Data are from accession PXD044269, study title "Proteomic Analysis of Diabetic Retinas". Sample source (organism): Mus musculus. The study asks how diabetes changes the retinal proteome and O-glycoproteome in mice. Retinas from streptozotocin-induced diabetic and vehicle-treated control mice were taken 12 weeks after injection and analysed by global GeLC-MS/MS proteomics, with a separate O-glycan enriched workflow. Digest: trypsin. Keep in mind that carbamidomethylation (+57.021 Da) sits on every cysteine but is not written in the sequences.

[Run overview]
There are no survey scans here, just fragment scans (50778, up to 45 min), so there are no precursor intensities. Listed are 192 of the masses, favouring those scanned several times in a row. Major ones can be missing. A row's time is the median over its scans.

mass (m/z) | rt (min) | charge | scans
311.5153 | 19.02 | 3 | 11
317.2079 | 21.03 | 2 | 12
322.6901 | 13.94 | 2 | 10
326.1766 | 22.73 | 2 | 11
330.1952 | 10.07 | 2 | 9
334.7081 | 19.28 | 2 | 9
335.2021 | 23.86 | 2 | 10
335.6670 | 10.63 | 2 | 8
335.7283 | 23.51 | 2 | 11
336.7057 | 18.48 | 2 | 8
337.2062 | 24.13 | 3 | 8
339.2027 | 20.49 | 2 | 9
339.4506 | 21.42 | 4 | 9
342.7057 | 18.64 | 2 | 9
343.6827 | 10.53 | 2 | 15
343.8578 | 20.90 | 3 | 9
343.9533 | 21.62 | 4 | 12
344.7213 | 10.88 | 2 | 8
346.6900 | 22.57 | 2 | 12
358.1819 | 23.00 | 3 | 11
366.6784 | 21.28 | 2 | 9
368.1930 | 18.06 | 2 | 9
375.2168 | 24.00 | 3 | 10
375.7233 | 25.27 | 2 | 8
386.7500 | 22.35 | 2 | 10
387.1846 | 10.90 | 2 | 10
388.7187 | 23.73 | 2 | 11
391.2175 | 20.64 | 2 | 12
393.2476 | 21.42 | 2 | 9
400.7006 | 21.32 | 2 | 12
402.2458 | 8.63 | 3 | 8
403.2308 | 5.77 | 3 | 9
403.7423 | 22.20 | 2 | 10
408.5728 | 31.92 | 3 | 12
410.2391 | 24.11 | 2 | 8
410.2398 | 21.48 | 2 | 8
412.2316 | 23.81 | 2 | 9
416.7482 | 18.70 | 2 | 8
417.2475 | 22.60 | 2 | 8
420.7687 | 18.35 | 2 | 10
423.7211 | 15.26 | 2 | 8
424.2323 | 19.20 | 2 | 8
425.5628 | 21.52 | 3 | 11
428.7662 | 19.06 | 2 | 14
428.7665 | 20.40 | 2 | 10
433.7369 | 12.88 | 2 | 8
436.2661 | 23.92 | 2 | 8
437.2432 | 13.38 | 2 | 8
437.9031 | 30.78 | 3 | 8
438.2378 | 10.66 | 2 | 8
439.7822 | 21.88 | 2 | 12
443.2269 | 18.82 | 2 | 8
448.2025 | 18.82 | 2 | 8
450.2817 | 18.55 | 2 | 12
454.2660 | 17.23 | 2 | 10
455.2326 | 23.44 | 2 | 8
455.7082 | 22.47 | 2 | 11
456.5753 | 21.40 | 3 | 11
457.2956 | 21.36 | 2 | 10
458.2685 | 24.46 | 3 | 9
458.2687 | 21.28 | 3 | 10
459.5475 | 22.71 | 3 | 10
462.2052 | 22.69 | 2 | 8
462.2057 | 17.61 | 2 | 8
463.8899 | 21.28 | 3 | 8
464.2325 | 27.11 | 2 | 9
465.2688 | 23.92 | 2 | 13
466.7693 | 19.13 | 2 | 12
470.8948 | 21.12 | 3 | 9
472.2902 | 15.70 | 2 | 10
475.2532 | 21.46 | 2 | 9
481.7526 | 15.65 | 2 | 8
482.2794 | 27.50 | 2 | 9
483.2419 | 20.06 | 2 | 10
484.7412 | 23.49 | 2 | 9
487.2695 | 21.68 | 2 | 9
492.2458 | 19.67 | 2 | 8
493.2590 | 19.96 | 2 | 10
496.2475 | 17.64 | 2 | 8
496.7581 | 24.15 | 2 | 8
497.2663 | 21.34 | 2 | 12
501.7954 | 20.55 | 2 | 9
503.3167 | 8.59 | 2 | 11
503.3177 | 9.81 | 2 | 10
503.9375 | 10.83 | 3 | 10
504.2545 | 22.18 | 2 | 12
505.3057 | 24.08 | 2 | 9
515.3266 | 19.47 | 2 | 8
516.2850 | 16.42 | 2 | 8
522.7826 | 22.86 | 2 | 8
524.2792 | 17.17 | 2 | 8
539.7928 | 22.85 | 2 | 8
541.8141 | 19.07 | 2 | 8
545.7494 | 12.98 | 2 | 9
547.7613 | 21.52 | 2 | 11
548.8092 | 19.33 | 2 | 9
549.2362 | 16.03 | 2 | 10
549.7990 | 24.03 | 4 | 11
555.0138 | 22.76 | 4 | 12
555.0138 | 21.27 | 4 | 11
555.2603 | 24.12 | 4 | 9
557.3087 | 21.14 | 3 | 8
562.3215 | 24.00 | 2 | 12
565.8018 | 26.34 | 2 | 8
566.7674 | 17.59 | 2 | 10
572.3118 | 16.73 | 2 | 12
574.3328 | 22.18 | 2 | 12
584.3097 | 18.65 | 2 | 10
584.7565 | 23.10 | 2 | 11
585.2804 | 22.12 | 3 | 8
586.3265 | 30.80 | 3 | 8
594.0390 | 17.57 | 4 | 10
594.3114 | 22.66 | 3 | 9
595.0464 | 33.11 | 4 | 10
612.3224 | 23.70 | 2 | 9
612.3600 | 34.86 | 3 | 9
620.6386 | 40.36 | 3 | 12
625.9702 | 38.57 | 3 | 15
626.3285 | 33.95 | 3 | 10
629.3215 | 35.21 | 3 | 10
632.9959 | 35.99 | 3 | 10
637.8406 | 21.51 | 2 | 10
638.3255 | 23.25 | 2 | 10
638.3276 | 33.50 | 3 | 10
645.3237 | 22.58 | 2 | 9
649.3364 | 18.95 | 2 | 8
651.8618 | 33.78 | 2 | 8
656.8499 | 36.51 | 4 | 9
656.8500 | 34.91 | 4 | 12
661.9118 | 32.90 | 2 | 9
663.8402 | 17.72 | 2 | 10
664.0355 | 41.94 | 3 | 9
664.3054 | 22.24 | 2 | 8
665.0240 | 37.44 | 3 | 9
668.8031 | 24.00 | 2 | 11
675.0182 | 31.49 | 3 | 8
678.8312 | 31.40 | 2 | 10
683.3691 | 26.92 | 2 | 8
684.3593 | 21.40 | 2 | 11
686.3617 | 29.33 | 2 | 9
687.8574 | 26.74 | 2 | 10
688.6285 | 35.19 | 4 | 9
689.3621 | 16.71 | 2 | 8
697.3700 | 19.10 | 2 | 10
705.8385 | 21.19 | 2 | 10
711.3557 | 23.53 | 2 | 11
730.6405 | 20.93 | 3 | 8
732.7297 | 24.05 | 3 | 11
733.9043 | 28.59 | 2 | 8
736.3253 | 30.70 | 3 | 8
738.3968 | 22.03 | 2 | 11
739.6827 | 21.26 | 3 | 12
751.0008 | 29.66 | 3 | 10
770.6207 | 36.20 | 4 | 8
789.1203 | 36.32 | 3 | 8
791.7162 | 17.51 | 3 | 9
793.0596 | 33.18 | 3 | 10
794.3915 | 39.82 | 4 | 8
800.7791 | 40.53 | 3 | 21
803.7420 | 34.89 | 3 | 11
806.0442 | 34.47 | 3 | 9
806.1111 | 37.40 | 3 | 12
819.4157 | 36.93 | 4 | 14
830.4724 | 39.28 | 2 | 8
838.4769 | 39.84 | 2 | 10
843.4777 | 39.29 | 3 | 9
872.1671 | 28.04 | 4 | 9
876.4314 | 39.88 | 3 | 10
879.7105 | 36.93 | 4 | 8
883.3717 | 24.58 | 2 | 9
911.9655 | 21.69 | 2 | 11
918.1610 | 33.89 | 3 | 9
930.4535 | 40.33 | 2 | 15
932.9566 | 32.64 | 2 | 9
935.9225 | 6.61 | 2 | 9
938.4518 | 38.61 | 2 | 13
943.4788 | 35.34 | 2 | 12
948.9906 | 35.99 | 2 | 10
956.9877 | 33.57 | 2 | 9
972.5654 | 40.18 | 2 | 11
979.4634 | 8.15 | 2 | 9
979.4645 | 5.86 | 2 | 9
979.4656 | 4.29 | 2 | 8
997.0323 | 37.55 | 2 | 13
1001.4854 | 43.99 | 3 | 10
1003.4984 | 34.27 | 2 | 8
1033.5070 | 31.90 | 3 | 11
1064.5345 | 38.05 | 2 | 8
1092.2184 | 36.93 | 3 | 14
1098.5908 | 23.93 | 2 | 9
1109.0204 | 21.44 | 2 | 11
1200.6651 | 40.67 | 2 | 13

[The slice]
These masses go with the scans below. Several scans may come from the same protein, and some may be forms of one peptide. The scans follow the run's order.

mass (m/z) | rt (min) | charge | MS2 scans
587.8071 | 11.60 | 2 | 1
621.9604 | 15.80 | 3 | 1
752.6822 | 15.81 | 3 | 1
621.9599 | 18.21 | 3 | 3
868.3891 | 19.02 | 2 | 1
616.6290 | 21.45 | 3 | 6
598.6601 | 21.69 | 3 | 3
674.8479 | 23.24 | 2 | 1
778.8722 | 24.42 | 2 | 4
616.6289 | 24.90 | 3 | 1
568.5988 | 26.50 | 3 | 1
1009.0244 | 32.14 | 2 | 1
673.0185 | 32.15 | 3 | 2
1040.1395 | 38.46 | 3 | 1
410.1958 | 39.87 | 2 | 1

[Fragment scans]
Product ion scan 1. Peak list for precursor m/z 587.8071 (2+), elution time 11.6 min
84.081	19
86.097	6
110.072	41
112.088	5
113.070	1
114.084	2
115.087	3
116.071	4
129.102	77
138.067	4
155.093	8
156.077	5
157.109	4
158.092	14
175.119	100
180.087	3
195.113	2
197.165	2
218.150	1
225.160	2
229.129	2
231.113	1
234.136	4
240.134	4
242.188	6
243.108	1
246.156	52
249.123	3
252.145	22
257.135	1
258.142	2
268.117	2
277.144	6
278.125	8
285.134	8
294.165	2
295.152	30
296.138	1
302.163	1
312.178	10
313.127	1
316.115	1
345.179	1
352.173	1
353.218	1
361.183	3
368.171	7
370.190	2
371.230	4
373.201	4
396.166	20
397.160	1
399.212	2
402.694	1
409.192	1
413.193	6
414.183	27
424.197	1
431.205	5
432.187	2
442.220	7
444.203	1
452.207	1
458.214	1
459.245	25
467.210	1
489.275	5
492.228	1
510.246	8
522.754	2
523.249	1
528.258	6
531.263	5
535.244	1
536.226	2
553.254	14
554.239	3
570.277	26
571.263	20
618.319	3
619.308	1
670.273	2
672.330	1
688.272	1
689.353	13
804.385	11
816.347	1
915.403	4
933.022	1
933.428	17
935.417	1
Top hit: LKEDAEKDAR
Probability: 0.99
From: Guanine nucleotide-binding protein G(t) subunit alpha-1 (Gnat1, P20612)
Fragment annotation: y1 (175.12) | y2 (246.16) | Imm-K-17 (84.08) | y8 (933.43) | y1-17 (158.09) | y6 (689.35) | y7 (804.39) | Imm-L/I (86.10) | b2 (242.19) | y4 (489.28) | Imm-R-17 (112.09) | y9^2 (531.26) | y8-18 (915.40) | b3 (371.23) | y1-18 (157.11) | y5 (618.32) | y3 (361.18) | b2-17 (225.16) | b7-17^2 (399.21) | y2-17 (229.13) | y9-17^2 (522.75) | EDA internal (316.12) | y8-18^2 (458.21) | y8^2 (467.21) | y7^2 (402.69) | y6-17 (672.33) | b3-18 (353.22) | y6^2 (345.18)

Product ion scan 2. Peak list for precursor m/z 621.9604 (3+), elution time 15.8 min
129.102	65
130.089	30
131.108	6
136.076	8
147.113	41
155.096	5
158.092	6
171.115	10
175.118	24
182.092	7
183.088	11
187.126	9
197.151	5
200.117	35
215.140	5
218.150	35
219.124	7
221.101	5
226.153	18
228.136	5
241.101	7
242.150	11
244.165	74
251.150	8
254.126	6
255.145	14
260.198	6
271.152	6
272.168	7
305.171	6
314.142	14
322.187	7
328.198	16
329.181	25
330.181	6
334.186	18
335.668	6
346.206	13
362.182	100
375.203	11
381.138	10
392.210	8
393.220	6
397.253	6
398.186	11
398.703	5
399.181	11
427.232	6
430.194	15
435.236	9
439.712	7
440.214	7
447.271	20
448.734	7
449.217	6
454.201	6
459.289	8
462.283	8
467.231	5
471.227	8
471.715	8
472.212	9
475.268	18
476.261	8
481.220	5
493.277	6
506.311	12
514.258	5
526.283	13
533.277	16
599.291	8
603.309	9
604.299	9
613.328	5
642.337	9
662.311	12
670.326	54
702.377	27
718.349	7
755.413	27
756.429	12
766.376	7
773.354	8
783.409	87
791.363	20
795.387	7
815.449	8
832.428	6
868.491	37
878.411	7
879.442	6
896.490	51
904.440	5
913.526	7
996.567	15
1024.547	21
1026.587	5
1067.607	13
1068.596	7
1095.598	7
Top hit: KLM[Oxidation]HM[Oxidation]ADTIEEGTMPK
Probability: 0.99
From: Guanine nucleotide-binding protein G(t) subunit alpha-1 (Gnat1, P20612)
Fragment annotation: y2 (244.17) | y1-18 (129.10) | y1 (147.11) | y7 (791.36) | y2-18 (226.15) | y5 (533.28) | b7^2 (430.19) | b4 (526.28) | y6 (662.31) | y3 (375.20) | b8-17^2 (472.21) | y7-18 (773.35) | b4-64 (462.28) | b8-18^2 (471.72) | y4 (476.26) | b7-64 (795.39) | y8 (904.44)

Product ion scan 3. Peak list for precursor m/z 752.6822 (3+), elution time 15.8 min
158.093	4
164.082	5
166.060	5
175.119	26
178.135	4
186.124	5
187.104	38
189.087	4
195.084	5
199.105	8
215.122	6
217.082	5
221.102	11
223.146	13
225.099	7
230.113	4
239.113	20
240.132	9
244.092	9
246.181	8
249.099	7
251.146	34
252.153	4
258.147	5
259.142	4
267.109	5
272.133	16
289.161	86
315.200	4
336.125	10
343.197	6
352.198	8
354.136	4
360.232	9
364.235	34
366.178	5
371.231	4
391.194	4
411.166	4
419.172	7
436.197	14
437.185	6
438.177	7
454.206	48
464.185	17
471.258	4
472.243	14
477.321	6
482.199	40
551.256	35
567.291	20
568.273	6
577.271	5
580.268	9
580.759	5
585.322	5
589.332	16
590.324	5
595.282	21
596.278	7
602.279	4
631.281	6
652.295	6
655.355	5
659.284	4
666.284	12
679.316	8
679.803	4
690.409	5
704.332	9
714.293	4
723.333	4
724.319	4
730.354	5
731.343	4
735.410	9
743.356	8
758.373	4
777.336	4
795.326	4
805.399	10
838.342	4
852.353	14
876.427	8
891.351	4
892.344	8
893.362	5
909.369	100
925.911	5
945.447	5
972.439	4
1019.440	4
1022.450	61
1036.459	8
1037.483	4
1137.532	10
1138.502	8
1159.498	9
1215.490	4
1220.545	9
Top hit: DVKEIYSHM[Oxidation]TCATDTQNVK
Probability: 0.99
From: Guanine nucleotide-binding protein G(t) subunit alpha-1 (Gnat1, P20612) (or a close relative)
Fragment annotation: a2 (187.10) | b9-18^2 (551.26) | y5 (589.33) | b4 (472.24) | y7 (805.40) | y10 (1137.53) | b10 (1220.55) | y8 (876.43) | y2 (246.18) | y9 (1036.46) | b3 (343.20) | b5 (585.32) | b6-17^2 (366.18) | a3 (315.20) | y4-17 (471.26) | b10-17^2 (602.28) | p-64^3 (731.34) | y9-17 (1019.44)

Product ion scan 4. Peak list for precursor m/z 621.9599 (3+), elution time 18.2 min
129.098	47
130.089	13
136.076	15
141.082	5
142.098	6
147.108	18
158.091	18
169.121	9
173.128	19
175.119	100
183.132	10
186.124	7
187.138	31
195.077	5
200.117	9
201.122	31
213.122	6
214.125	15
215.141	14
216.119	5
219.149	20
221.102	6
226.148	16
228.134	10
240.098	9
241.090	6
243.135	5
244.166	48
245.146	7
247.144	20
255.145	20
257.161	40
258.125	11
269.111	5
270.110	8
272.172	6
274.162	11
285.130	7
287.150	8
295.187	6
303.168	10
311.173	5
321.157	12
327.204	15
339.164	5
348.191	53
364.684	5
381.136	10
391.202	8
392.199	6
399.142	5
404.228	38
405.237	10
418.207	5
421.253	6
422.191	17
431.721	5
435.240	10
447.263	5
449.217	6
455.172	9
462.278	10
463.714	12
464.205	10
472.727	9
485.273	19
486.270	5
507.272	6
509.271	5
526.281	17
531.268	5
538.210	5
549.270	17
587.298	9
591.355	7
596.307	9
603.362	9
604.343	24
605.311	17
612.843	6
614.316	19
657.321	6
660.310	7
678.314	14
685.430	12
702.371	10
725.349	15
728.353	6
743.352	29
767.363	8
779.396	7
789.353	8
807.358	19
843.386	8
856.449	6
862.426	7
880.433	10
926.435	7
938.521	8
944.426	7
Top hit: KLM[Oxidation]HMADTIEEGTM[Oxidation]PK
Probability: 0.95
From: Guanine nucleotide-binding protein G(t) subunit alpha-1 (Gnat1, P20612)
Fragment annotation: y2 (244.17) | y7-64 (743.35) | y5-64 (485.27) | y6-64 (614.32) | y7 (807.36) | b7^2 (422.19) | b4 (526.28) | y5 (549.27) | y3-64 (327.20) | y6 (678.31) | y1-17 (130.09) | b8-18^2 (463.71) | b8-17^2 (464.21) | b8-64 (880.43) | b8^2 (472.73) | y7-18 (789.35) | y3 (391.20) | b7 (843.39) | b8 (944.43) | y6-18 (660.31) | b5 (657.32) | b6 (728.35) | b6^2 (364.68)

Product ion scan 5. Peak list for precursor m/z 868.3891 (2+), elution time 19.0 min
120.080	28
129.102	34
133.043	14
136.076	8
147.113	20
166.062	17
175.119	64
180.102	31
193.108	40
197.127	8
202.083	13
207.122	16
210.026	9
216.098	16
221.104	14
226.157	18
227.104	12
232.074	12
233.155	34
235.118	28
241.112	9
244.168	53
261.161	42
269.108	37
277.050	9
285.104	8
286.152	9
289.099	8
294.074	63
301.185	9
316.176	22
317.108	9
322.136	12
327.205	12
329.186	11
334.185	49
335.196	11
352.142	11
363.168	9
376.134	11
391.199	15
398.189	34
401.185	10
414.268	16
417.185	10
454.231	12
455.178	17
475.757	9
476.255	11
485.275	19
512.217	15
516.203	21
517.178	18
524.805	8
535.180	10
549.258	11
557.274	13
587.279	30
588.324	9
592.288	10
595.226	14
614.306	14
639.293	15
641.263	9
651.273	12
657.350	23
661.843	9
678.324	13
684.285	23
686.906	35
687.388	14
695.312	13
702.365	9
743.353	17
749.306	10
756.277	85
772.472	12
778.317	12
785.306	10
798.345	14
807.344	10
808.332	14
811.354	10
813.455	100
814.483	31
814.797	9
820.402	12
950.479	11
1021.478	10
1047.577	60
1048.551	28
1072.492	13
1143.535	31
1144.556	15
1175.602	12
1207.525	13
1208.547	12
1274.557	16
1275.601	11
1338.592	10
Against scan 4, this peptide measures about 128.09 Da lighter. Shared peaks include that scan's y2, y3, y6 and y7. Shifted by that mass: scan 4's b4 to 398.19 (b3 here).
Top hit: LM[Oxidation]HMADTIEEGTM[Oxidation]PK
Probability: 0.90
From: Guanine nucleotide-binding protein G(t) subunit alpha-1 (Gnat1, P20612)
Fragment annotation: y2 (244.17) | b3-64 (334.19) | b3 (398.19) | y1-18 (129.10) | y1 (147.11) | y5-64 (485.28) | y2-18 (226.16) | y7-64 (743.35) | y3 (391.20) | y6 (678.32) | y3-64 (327.21) | y9 (1021.48) | y12 (1338.59) | y7 (807.34) | b2-64 (197.13)

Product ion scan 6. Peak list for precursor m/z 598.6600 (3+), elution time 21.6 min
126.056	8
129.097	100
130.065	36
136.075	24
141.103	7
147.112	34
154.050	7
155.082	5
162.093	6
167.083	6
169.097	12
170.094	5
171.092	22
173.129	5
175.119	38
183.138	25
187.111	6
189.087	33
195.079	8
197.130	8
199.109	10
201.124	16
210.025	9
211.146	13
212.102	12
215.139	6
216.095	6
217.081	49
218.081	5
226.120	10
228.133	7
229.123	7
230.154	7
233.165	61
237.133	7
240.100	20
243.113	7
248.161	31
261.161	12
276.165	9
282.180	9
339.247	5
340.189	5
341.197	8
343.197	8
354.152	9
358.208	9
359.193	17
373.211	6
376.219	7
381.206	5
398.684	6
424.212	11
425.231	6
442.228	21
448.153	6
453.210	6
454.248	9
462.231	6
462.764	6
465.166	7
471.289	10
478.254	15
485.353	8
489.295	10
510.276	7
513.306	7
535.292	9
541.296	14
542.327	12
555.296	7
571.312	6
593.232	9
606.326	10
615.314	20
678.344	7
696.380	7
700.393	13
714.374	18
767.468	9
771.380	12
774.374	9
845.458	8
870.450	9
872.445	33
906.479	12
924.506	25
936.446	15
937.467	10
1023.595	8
Top hit: SEIPTKDVPIVHTETK
Probability: 0.99
From: Protein 4.1 (Epb41, P48193)
Fragment annotation: b2 (217.08) | y1 (147.11) | a2 (189.09) | y2 (248.16) | y8 (924.51) | PTKD internal (442.23) | y5 (615.31) | y6 (714.37) | y3-18 (359.19) | y4 (478.25) | PTKDV internal (541.30) | b13-18^2 (700.39) | b7 (771.38) | b8 (870.45) | y8-17^2 (454.25) | y15-17^2 (845.46) | KDV internal (343.20) | y9 (1023.60) | y2-18 (230.15) | y6-18 (696.38) | y8^2 (462.76)

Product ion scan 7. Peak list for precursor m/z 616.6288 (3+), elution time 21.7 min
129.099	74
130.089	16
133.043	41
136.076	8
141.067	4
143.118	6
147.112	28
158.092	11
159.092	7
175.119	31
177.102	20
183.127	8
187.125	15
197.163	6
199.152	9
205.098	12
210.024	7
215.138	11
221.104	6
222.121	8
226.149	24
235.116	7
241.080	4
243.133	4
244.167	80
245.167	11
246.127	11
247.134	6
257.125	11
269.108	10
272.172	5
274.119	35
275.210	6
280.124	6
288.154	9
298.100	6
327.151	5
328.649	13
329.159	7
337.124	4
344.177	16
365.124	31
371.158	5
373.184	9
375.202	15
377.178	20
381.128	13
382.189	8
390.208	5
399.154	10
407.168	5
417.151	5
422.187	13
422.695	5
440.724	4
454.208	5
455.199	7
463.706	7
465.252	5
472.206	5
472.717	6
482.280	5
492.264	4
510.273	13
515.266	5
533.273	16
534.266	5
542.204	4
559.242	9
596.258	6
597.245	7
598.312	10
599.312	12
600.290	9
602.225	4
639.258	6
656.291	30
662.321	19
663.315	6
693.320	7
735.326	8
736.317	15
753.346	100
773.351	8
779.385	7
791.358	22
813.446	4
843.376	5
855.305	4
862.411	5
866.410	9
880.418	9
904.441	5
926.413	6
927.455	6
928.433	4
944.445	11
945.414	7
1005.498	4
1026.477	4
Relative to scan 4, this peptide measures about 15.99 Da lighter. The peaks in common include that scan's b7, b8, b8^2 and y2. Moved by the same mass: that scan's y3 to 375.20, y5 to 533.27, y6 to 662.32, y7 to 791.36.
Top hit: KLMHM[Oxidation]ADTIEEGTMPK
Probability: 0.60
Next best: KLM[Oxidation]HMADTIEEGTMPK (0.35)
From: Guanine nucleotide-binding protein G(t) subunit alpha-1 (Gnat1, P20612)
Fragment annotation (first sequence): y2 (244.17) | y1 (147.11) | y7 (791.36) | y6 (662.32) | y5 (533.27) | y3 (375.20) | b8 (944.45) | LMH internal (382.19) | y7-18 (773.35) | b8-18^2 (463.71) | b5^2 (329.16) | b7-64 (779.39) | b4-17^2 (247.13) | b8-18 (926.41) | b8^2 (472.72) | b7 (843.38) | y5-18 (515.27) | y8 (904.44) | y9 (1005.50)
Further peaks fit a co-eluting peptide: GFCLPPHCSR, 2+, precursor 615.78. Ions: y1 (175.12) | b2 (205.10) | b3 (365.12) | y4 (559.24) | y5 (656.29) | y6 (753.35)

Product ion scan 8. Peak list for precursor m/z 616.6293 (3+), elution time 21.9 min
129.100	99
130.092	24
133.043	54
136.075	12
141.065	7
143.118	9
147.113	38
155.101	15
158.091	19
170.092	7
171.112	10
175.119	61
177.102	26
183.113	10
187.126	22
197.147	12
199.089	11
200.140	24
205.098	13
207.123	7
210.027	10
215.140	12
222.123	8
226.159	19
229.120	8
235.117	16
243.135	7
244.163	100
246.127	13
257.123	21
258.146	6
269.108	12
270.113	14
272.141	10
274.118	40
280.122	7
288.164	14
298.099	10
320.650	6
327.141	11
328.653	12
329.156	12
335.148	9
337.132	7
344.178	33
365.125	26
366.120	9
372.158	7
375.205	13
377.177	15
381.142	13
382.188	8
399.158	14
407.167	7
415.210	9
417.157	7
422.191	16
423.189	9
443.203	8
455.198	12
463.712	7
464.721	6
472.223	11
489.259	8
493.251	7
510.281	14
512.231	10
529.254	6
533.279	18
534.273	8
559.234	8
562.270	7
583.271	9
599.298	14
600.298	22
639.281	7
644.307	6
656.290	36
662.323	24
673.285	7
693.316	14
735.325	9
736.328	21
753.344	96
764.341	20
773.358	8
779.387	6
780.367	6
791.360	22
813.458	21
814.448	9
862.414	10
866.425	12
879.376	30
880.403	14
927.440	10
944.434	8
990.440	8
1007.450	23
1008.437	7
Relative to scan 4, the neutral mass is about 15.99 Da lighter. Shared peaks include scan 4's b7^2, b8 and y2. Shifted by that mass: that scan's b4 to 510.28, y3 to 375.21, y5 to 533.28, y6 to 662.32, y7 to 791.36.
Top hit: KLMHM[Oxidation]ADTIEEGTMPK
Probability: 0.95
From: Guanine nucleotide-binding protein G(t) subunit alpha-1 (Gnat1, P20612)
Fragment annotation: y2 (244.16) | y1 (147.11) | y6 (662.32) | y7 (791.36) | y5 (533.28) | b7^2 (422.19) | b4 (510.28) | y3 (375.21) | b8 (944.43) | y7-18 (773.36) | b8-18^2 (463.71) | b4-17 (493.25) | b7-64 (779.39) | b9^2 (529.25) | y6-18 (644.31) | b5-17^2 (320.65)
Further peaks fit a co-eluting peptide: GFCLPPHCSR, 2+, precursor 615.78. Ions: y1 (175.12) | b2 (205.10) | b3 (365.13) | y5 (656.29) | y6 (753.34) | y7 (866.43)

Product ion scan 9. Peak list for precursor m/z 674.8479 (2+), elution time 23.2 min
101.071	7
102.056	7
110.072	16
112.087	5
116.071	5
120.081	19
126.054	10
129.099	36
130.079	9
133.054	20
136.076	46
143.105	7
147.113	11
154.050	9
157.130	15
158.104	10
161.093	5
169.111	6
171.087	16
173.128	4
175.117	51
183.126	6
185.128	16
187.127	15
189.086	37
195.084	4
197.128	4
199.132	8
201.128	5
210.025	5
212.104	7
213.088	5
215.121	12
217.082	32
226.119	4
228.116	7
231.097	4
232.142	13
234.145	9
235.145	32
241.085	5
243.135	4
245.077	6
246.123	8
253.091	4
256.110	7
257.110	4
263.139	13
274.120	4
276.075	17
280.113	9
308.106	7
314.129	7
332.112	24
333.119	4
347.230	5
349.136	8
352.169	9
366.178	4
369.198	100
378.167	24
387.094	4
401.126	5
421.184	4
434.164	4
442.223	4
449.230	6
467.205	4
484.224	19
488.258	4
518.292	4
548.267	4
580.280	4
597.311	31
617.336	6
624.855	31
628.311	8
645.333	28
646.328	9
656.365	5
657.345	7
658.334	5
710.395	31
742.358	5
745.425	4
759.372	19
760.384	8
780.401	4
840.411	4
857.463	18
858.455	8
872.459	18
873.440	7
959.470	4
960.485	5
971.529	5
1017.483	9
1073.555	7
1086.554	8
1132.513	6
Top hit: YVDVLNPSGTQR
Probability: 0.99
From: Protein transport protein Sec16A (Sec16a, E9QAT4)
Fragment annotation: y1 (175.12) | Imm-Y (136.08) | a2 (235.15) | y6 (645.33) | b3 (378.17) | y7 (759.37) | y8 (872.46) | b2 (263.14) | y10 (1086.55) | y6-17 (628.31) | Imm-Q (101.07) | y9 (971.53) | Imm-R-17 (112.09)
Further peaks fit a co-eluting peptide: SEDCFILDHGR, 2+, precursor 674.80. Ions: b2 (217.08) | y2 (232.14) | b3 (332.11) | y3 (369.20) | y4 (484.22) | y5 (597.31) | y6 (710.40) | y7 (857.46)

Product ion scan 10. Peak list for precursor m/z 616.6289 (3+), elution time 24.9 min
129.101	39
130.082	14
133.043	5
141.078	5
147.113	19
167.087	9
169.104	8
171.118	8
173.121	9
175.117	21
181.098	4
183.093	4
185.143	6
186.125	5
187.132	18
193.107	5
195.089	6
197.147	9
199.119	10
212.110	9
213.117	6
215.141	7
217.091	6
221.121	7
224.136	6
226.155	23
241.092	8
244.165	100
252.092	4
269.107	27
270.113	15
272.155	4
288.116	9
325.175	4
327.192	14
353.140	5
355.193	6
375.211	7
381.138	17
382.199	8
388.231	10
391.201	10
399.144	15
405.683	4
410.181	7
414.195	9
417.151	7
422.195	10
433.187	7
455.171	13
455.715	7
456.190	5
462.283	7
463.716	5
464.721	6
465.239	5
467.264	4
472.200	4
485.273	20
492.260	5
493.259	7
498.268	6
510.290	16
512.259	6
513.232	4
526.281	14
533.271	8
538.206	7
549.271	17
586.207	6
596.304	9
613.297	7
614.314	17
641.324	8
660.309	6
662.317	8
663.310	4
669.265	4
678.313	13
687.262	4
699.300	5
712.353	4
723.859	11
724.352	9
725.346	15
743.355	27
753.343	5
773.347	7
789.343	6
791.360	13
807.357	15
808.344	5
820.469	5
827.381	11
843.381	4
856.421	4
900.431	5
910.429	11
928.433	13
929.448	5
Same precursor as scan 8, but 3 min later. A modification may sit on another residue here, which would move the fragments between the two sites. Recurring here: that scan's b4, y1 and y2.
Top hit: KLMHMADTIEEGTM[Oxidation]PK
Probability: 0.99
From: Guanine nucleotide-binding protein G(t) subunit alpha-1 (Gnat1, P20612)
Fragment annotation: y2 (244.17) | y1-18 (129.10) | y7-64 (743.36) | y2-18 (226.16) | y5-64 (485.27) | y1 (147.11) | y6-64 (614.31) | y5 (549.27) | b4 (510.29) | y7 (807.36) | b8 (928.43) | y6 (678.31) | HMAD internal (455.17) | b8-18 (910.43) | b7 (827.38) | y3 (391.20) | b7^2 (414.20) | ADT internal (288.12) | b5 (641.32) | b8-18^2 (455.72) | b4-17 (493.26) | y6-18 (660.31) | b9-18^2 (512.26) | b8^2 (464.72) | y7-18 (789.34) | b7-17^2 (405.68) | b6 (712.35) | LMHM internal (513.23)

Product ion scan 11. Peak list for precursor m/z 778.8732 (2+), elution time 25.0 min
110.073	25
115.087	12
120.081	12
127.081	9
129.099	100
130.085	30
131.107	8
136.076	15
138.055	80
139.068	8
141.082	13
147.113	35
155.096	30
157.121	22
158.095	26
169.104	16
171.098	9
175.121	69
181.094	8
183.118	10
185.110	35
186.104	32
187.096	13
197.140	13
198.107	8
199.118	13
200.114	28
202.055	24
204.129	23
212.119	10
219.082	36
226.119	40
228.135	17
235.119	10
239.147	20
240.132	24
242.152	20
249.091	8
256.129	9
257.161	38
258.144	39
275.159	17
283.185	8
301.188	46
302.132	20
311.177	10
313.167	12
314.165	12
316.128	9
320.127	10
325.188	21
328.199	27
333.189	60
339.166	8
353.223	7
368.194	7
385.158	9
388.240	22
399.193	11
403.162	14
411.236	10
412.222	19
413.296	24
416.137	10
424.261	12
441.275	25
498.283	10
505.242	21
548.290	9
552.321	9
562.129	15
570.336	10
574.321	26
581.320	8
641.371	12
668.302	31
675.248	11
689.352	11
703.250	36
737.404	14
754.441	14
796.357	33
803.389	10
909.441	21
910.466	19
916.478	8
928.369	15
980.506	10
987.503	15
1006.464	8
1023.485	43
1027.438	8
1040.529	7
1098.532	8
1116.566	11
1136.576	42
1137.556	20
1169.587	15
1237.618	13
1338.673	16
Top hit: AM[Oxidation]TTLNIQYGDSAR
Probability: 0.99
From: Guanine nucleotide-binding protein G(t) subunit alpha-1 (Gnat1, P20612)
Fragment annotation: y1 (175.12) | y3 (333.19) | y9 (1023.49) | y10 (1136.58) | b2 (219.08) | y7 (796.36) | y6 (668.30) | y1-17 (158.10) | y5 (505.24) | y8 (909.44) | y12 (1338.67) | Imm-Y (136.08) | b4-18 (403.16) | y11 (1237.62) | b3 (320.13) | b3-64 (256.13) | y9-17 (1006.46)
Further peaks fit a co-eluting peptide: KGAAIEALNDGELQK, 2+, precursor 778.92. Ions: y1 (147.11) | b3 (257.16) | b4 (328.20) | y5 (574.32) | y6 (689.35) | y7 (803.39) | y8 (916.48) | b12 (1169.59)

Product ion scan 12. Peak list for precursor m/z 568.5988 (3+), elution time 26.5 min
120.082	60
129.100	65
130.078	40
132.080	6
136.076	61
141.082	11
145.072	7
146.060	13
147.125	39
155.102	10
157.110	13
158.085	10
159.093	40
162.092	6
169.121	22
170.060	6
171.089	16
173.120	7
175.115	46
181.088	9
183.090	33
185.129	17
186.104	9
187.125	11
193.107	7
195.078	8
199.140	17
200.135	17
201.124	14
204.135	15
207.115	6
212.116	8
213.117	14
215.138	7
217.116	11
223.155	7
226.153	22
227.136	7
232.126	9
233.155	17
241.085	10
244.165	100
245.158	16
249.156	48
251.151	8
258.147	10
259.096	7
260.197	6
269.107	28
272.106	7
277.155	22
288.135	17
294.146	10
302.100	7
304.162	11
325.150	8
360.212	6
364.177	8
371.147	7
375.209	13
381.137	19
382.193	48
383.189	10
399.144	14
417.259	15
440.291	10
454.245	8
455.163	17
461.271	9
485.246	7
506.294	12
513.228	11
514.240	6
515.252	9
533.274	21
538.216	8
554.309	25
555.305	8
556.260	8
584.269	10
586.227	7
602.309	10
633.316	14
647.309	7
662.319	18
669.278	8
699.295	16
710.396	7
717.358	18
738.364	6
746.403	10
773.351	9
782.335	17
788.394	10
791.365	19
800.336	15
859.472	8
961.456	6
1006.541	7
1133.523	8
Compared with scan 8, the neutral mass is about 144.09 Da lighter. Recurring here: scan 8's y2, y3, y5, y6 and y7. Shifted by that mass: that scan's b8 to 800.34 (b7 here).
Top hit: LMHMADTIEEGTMPK
Probability: 0.99
From: Guanine nucleotide-binding protein G(t) subunit alpha-1 (Gnat1, P20612)
Fragment annotation: y2 (244.17) | b3 (382.19) | y2-18 (226.15) | y5 (533.27) | y7 (791.37) | y6 (662.32) | b7-18 (782.34) | b6 (699.30) | b7 (800.34) | y3 (375.21) | b4 (513.23) | b5 (584.27) | y7-18 (773.35) | b3-18 (364.18) | y2-17 (227.14)

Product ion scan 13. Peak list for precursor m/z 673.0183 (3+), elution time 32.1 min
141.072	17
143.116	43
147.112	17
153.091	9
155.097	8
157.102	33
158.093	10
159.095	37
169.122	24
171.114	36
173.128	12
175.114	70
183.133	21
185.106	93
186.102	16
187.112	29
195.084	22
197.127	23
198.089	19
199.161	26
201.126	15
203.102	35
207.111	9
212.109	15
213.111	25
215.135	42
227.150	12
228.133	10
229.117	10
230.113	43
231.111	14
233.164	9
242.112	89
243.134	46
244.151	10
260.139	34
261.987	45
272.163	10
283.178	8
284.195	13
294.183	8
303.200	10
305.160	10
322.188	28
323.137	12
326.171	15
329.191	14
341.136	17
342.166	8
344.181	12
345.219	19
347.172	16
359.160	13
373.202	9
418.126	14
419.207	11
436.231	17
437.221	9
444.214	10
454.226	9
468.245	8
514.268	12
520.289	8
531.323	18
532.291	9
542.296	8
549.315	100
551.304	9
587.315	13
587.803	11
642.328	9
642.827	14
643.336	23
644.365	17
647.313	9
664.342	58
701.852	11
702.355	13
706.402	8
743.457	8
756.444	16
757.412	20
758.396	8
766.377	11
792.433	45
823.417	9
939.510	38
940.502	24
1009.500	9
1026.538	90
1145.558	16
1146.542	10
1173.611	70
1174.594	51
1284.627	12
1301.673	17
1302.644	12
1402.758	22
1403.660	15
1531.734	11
Top hit: TTGIIETQFSFKDLNFR
Probability: 0.99
From: Guanine nucleotide-binding protein G(t) subunit alpha-1 (Gnat1, P20612) (or a close relative)
Fragment annotation: y4 (549.32) | y8 (1026.54) | b3-18 (242.11) | y9 (1173.61) | y5 (664.34) | y6 (792.43) | y7 (939.51) | b2 (203.10) | y2 (322.19) | y10 (1301.67) | y3 (436.23) | IET-18 internal (326.17) | y10-17^2 (642.83) | y9^2 (587.32) | y11^2 13C (702.36) | GII internal (284.20) | y10-17 (1284.63) | IET internal (344.18) | y12^2 (766.38) | y11^2 (701.85) | y12 (1531.73) | y3-17 (419.21) | y2-17 (305.16) | TGI internal (272.16) | y1-17 (158.09) | b4 (373.20) | y4-17 (532.29) | y5-17 (647.31) | y8-17 (1009.50) | y10-18^2 (642.33)

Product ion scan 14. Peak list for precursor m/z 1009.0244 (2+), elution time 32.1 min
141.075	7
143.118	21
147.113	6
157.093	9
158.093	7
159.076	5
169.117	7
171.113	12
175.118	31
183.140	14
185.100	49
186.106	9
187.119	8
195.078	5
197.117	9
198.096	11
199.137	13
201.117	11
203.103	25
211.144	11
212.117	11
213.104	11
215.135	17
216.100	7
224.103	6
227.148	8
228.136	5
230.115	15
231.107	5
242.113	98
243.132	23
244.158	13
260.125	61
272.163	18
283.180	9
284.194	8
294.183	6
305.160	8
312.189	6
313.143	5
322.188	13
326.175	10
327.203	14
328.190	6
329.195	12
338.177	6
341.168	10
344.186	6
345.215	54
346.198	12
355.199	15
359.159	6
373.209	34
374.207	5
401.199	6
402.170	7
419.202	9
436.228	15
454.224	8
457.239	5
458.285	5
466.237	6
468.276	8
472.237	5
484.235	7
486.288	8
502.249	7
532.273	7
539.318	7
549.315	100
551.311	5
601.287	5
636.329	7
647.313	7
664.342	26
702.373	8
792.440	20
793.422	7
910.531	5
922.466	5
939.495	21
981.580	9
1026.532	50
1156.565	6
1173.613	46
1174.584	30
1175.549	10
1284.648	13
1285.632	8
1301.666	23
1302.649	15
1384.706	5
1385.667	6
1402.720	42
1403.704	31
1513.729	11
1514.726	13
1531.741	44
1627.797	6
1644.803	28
The same neutral mass as scan 13, in a different charge state and at about the same time. Shared peaks include that scan's y4, y5, y6, y7, y8, y9, y10 and y12.
Top hit: TTGIIETQFSFKDLNFR
Probability: 0.99
From: Guanine nucleotide-binding protein G(t) subunit alpha-1 (Gnat1, P20612) (or a close relative)
Fragment annotation: y4 (549.32) | b3-18 (242.11) | b3 (260.13) | a4 (345.22) | y8 (1026.53) | y9 (1173.61) | y12 (1531.74) | y11 (1402.72) | b4 (373.21) | y1 (175.12) | y5 (664.34) | b2 (203.10) | y10 (1301.67) | GI-28 internal (143.12) | y7 (939.50) | y6 (792.44) | TGI internal (272.16) | TQ internal (230.12) | b4-18 (355.20) | y3 (436.23) | y10-17 (1284.65) | y12-17 (1514.73) | y2 (322.19) | GI internal (171.11) | y12-18 (1513.73) | y3-17 (419.20) | b5 (486.29) | y2-17 (305.16) | b5-18 (468.28) | y5-17 (647.31) | y1-17 (158.09) | ETQ internal (359.16) | y13-17 (1627.80) | y9-17 (1156.57) | y11-17 (1385.67) | y11-18 (1384.71) | y7-17 (922.47) | TG internal (159.08) | LN internal (228.14)

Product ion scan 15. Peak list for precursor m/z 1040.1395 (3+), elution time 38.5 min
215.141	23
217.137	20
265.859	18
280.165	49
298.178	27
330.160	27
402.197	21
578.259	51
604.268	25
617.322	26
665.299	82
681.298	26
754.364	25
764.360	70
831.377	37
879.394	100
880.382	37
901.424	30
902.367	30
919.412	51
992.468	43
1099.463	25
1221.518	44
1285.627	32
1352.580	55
Top hit: LM[Oxidation]SANASDLPLSIECFMNDIDVSGTMNR with an M+1 precursor
Probability: 0.90
From: Heat shock 70 kDa protein 4 (Hspa4, Q61316)
Fragment annotation: y8 (879.39) | y6 (665.30) | y7 (764.36) | y12 (1352.58) | y5 (578.26) | b9 (919.41) | y11 (1221.52) | y9 (992.47) | b9-17 (902.37) | b6 (604.27)

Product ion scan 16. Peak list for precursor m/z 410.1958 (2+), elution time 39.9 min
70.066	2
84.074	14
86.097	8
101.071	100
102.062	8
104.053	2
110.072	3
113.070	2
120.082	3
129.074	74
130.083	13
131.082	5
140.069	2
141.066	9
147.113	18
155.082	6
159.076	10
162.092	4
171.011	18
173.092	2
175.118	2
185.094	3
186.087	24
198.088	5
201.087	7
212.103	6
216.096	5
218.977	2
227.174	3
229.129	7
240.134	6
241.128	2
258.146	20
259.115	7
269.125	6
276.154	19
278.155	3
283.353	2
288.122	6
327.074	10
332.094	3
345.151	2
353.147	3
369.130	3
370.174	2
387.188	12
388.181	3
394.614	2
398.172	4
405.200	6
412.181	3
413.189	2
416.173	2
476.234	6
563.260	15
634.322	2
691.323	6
Top hit: GAGASAEEK
Probability: 0.99
From: Guanine nucleotide-binding protein G(t) subunit alpha-1 (Gnat1, P20612)
Fragment annotation: a2 (101.07) | b3 (186.09) | y2-18 (258.15) | y2 (276.15) | y1 (147.11) | y5 (563.26) | y3-18 (387.19) | AS internal (159.08) | AS-18 internal (141.07) | AE internal (201.09) | y3 (405.20) | y7 (691.32) | y4 (476.23) | GAS-18 internal (198.09) | AS-28 internal (131.08) | GAS internal (216.10) | AE-28 internal (173.09)

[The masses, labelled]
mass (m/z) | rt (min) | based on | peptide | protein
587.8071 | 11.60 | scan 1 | LKEDAEKDAR | Gnat1
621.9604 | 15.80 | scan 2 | KLM[Oxidation]HM[Oxidation]ADTIEEGTMPK | Gnat1
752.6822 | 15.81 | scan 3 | DVKEIYSHM[Oxidation]TCATDTQNVK | Gnat1 (or a close relative)
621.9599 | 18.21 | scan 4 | KLM[Oxidation]HMADTIEEGTM[Oxidation]PK | Gnat1
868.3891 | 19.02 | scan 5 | LM[Oxidation]HMADTIEEGTM[Oxidation]PK | Gnat1
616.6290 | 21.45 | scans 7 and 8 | KLMHM[Oxidation]ADTIEEGTMPK | Gnat1
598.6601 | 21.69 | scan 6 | SEIPTKDVPIVHTETK | Epb41
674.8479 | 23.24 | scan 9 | YVDVLNPSGTQR | Sec16a
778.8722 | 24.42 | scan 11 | AM[Oxidation]TTLNIQYGDSAR | Gnat1
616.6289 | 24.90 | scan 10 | KLMHMADTIEEGTM[Oxidation]PK | Gnat1
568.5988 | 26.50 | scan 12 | LMHMADTIEEGTMPK | Gnat1
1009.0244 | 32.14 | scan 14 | TTGIIETQFSFKDLNFR | Gnat1 (or a close relative)
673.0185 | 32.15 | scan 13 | TTGIIETQFSFKDLNFR | Gnat1 (or a close relative)
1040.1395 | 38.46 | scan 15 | LM[Oxidation]SANASDLPLSIECFMNDIDVSGTMNR with an M+1 precursor | Hspa4
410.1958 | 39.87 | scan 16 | GAGASAEEK | Gnat1

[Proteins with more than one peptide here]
- Scans 1, 2, 3, 4, 5, 7, 8, 10, 11, 12, 13, 14 and 16: 7 peptides of Guanine nucleotide-binding protein G(t) subunit alpha-1 (Gnat1, P20612). These scans cover residues 2-10, 19-28, 83-96, 102-117, 177-193 and 311-329 of its 350 residues. 2 of the peptides could also come from a close relative.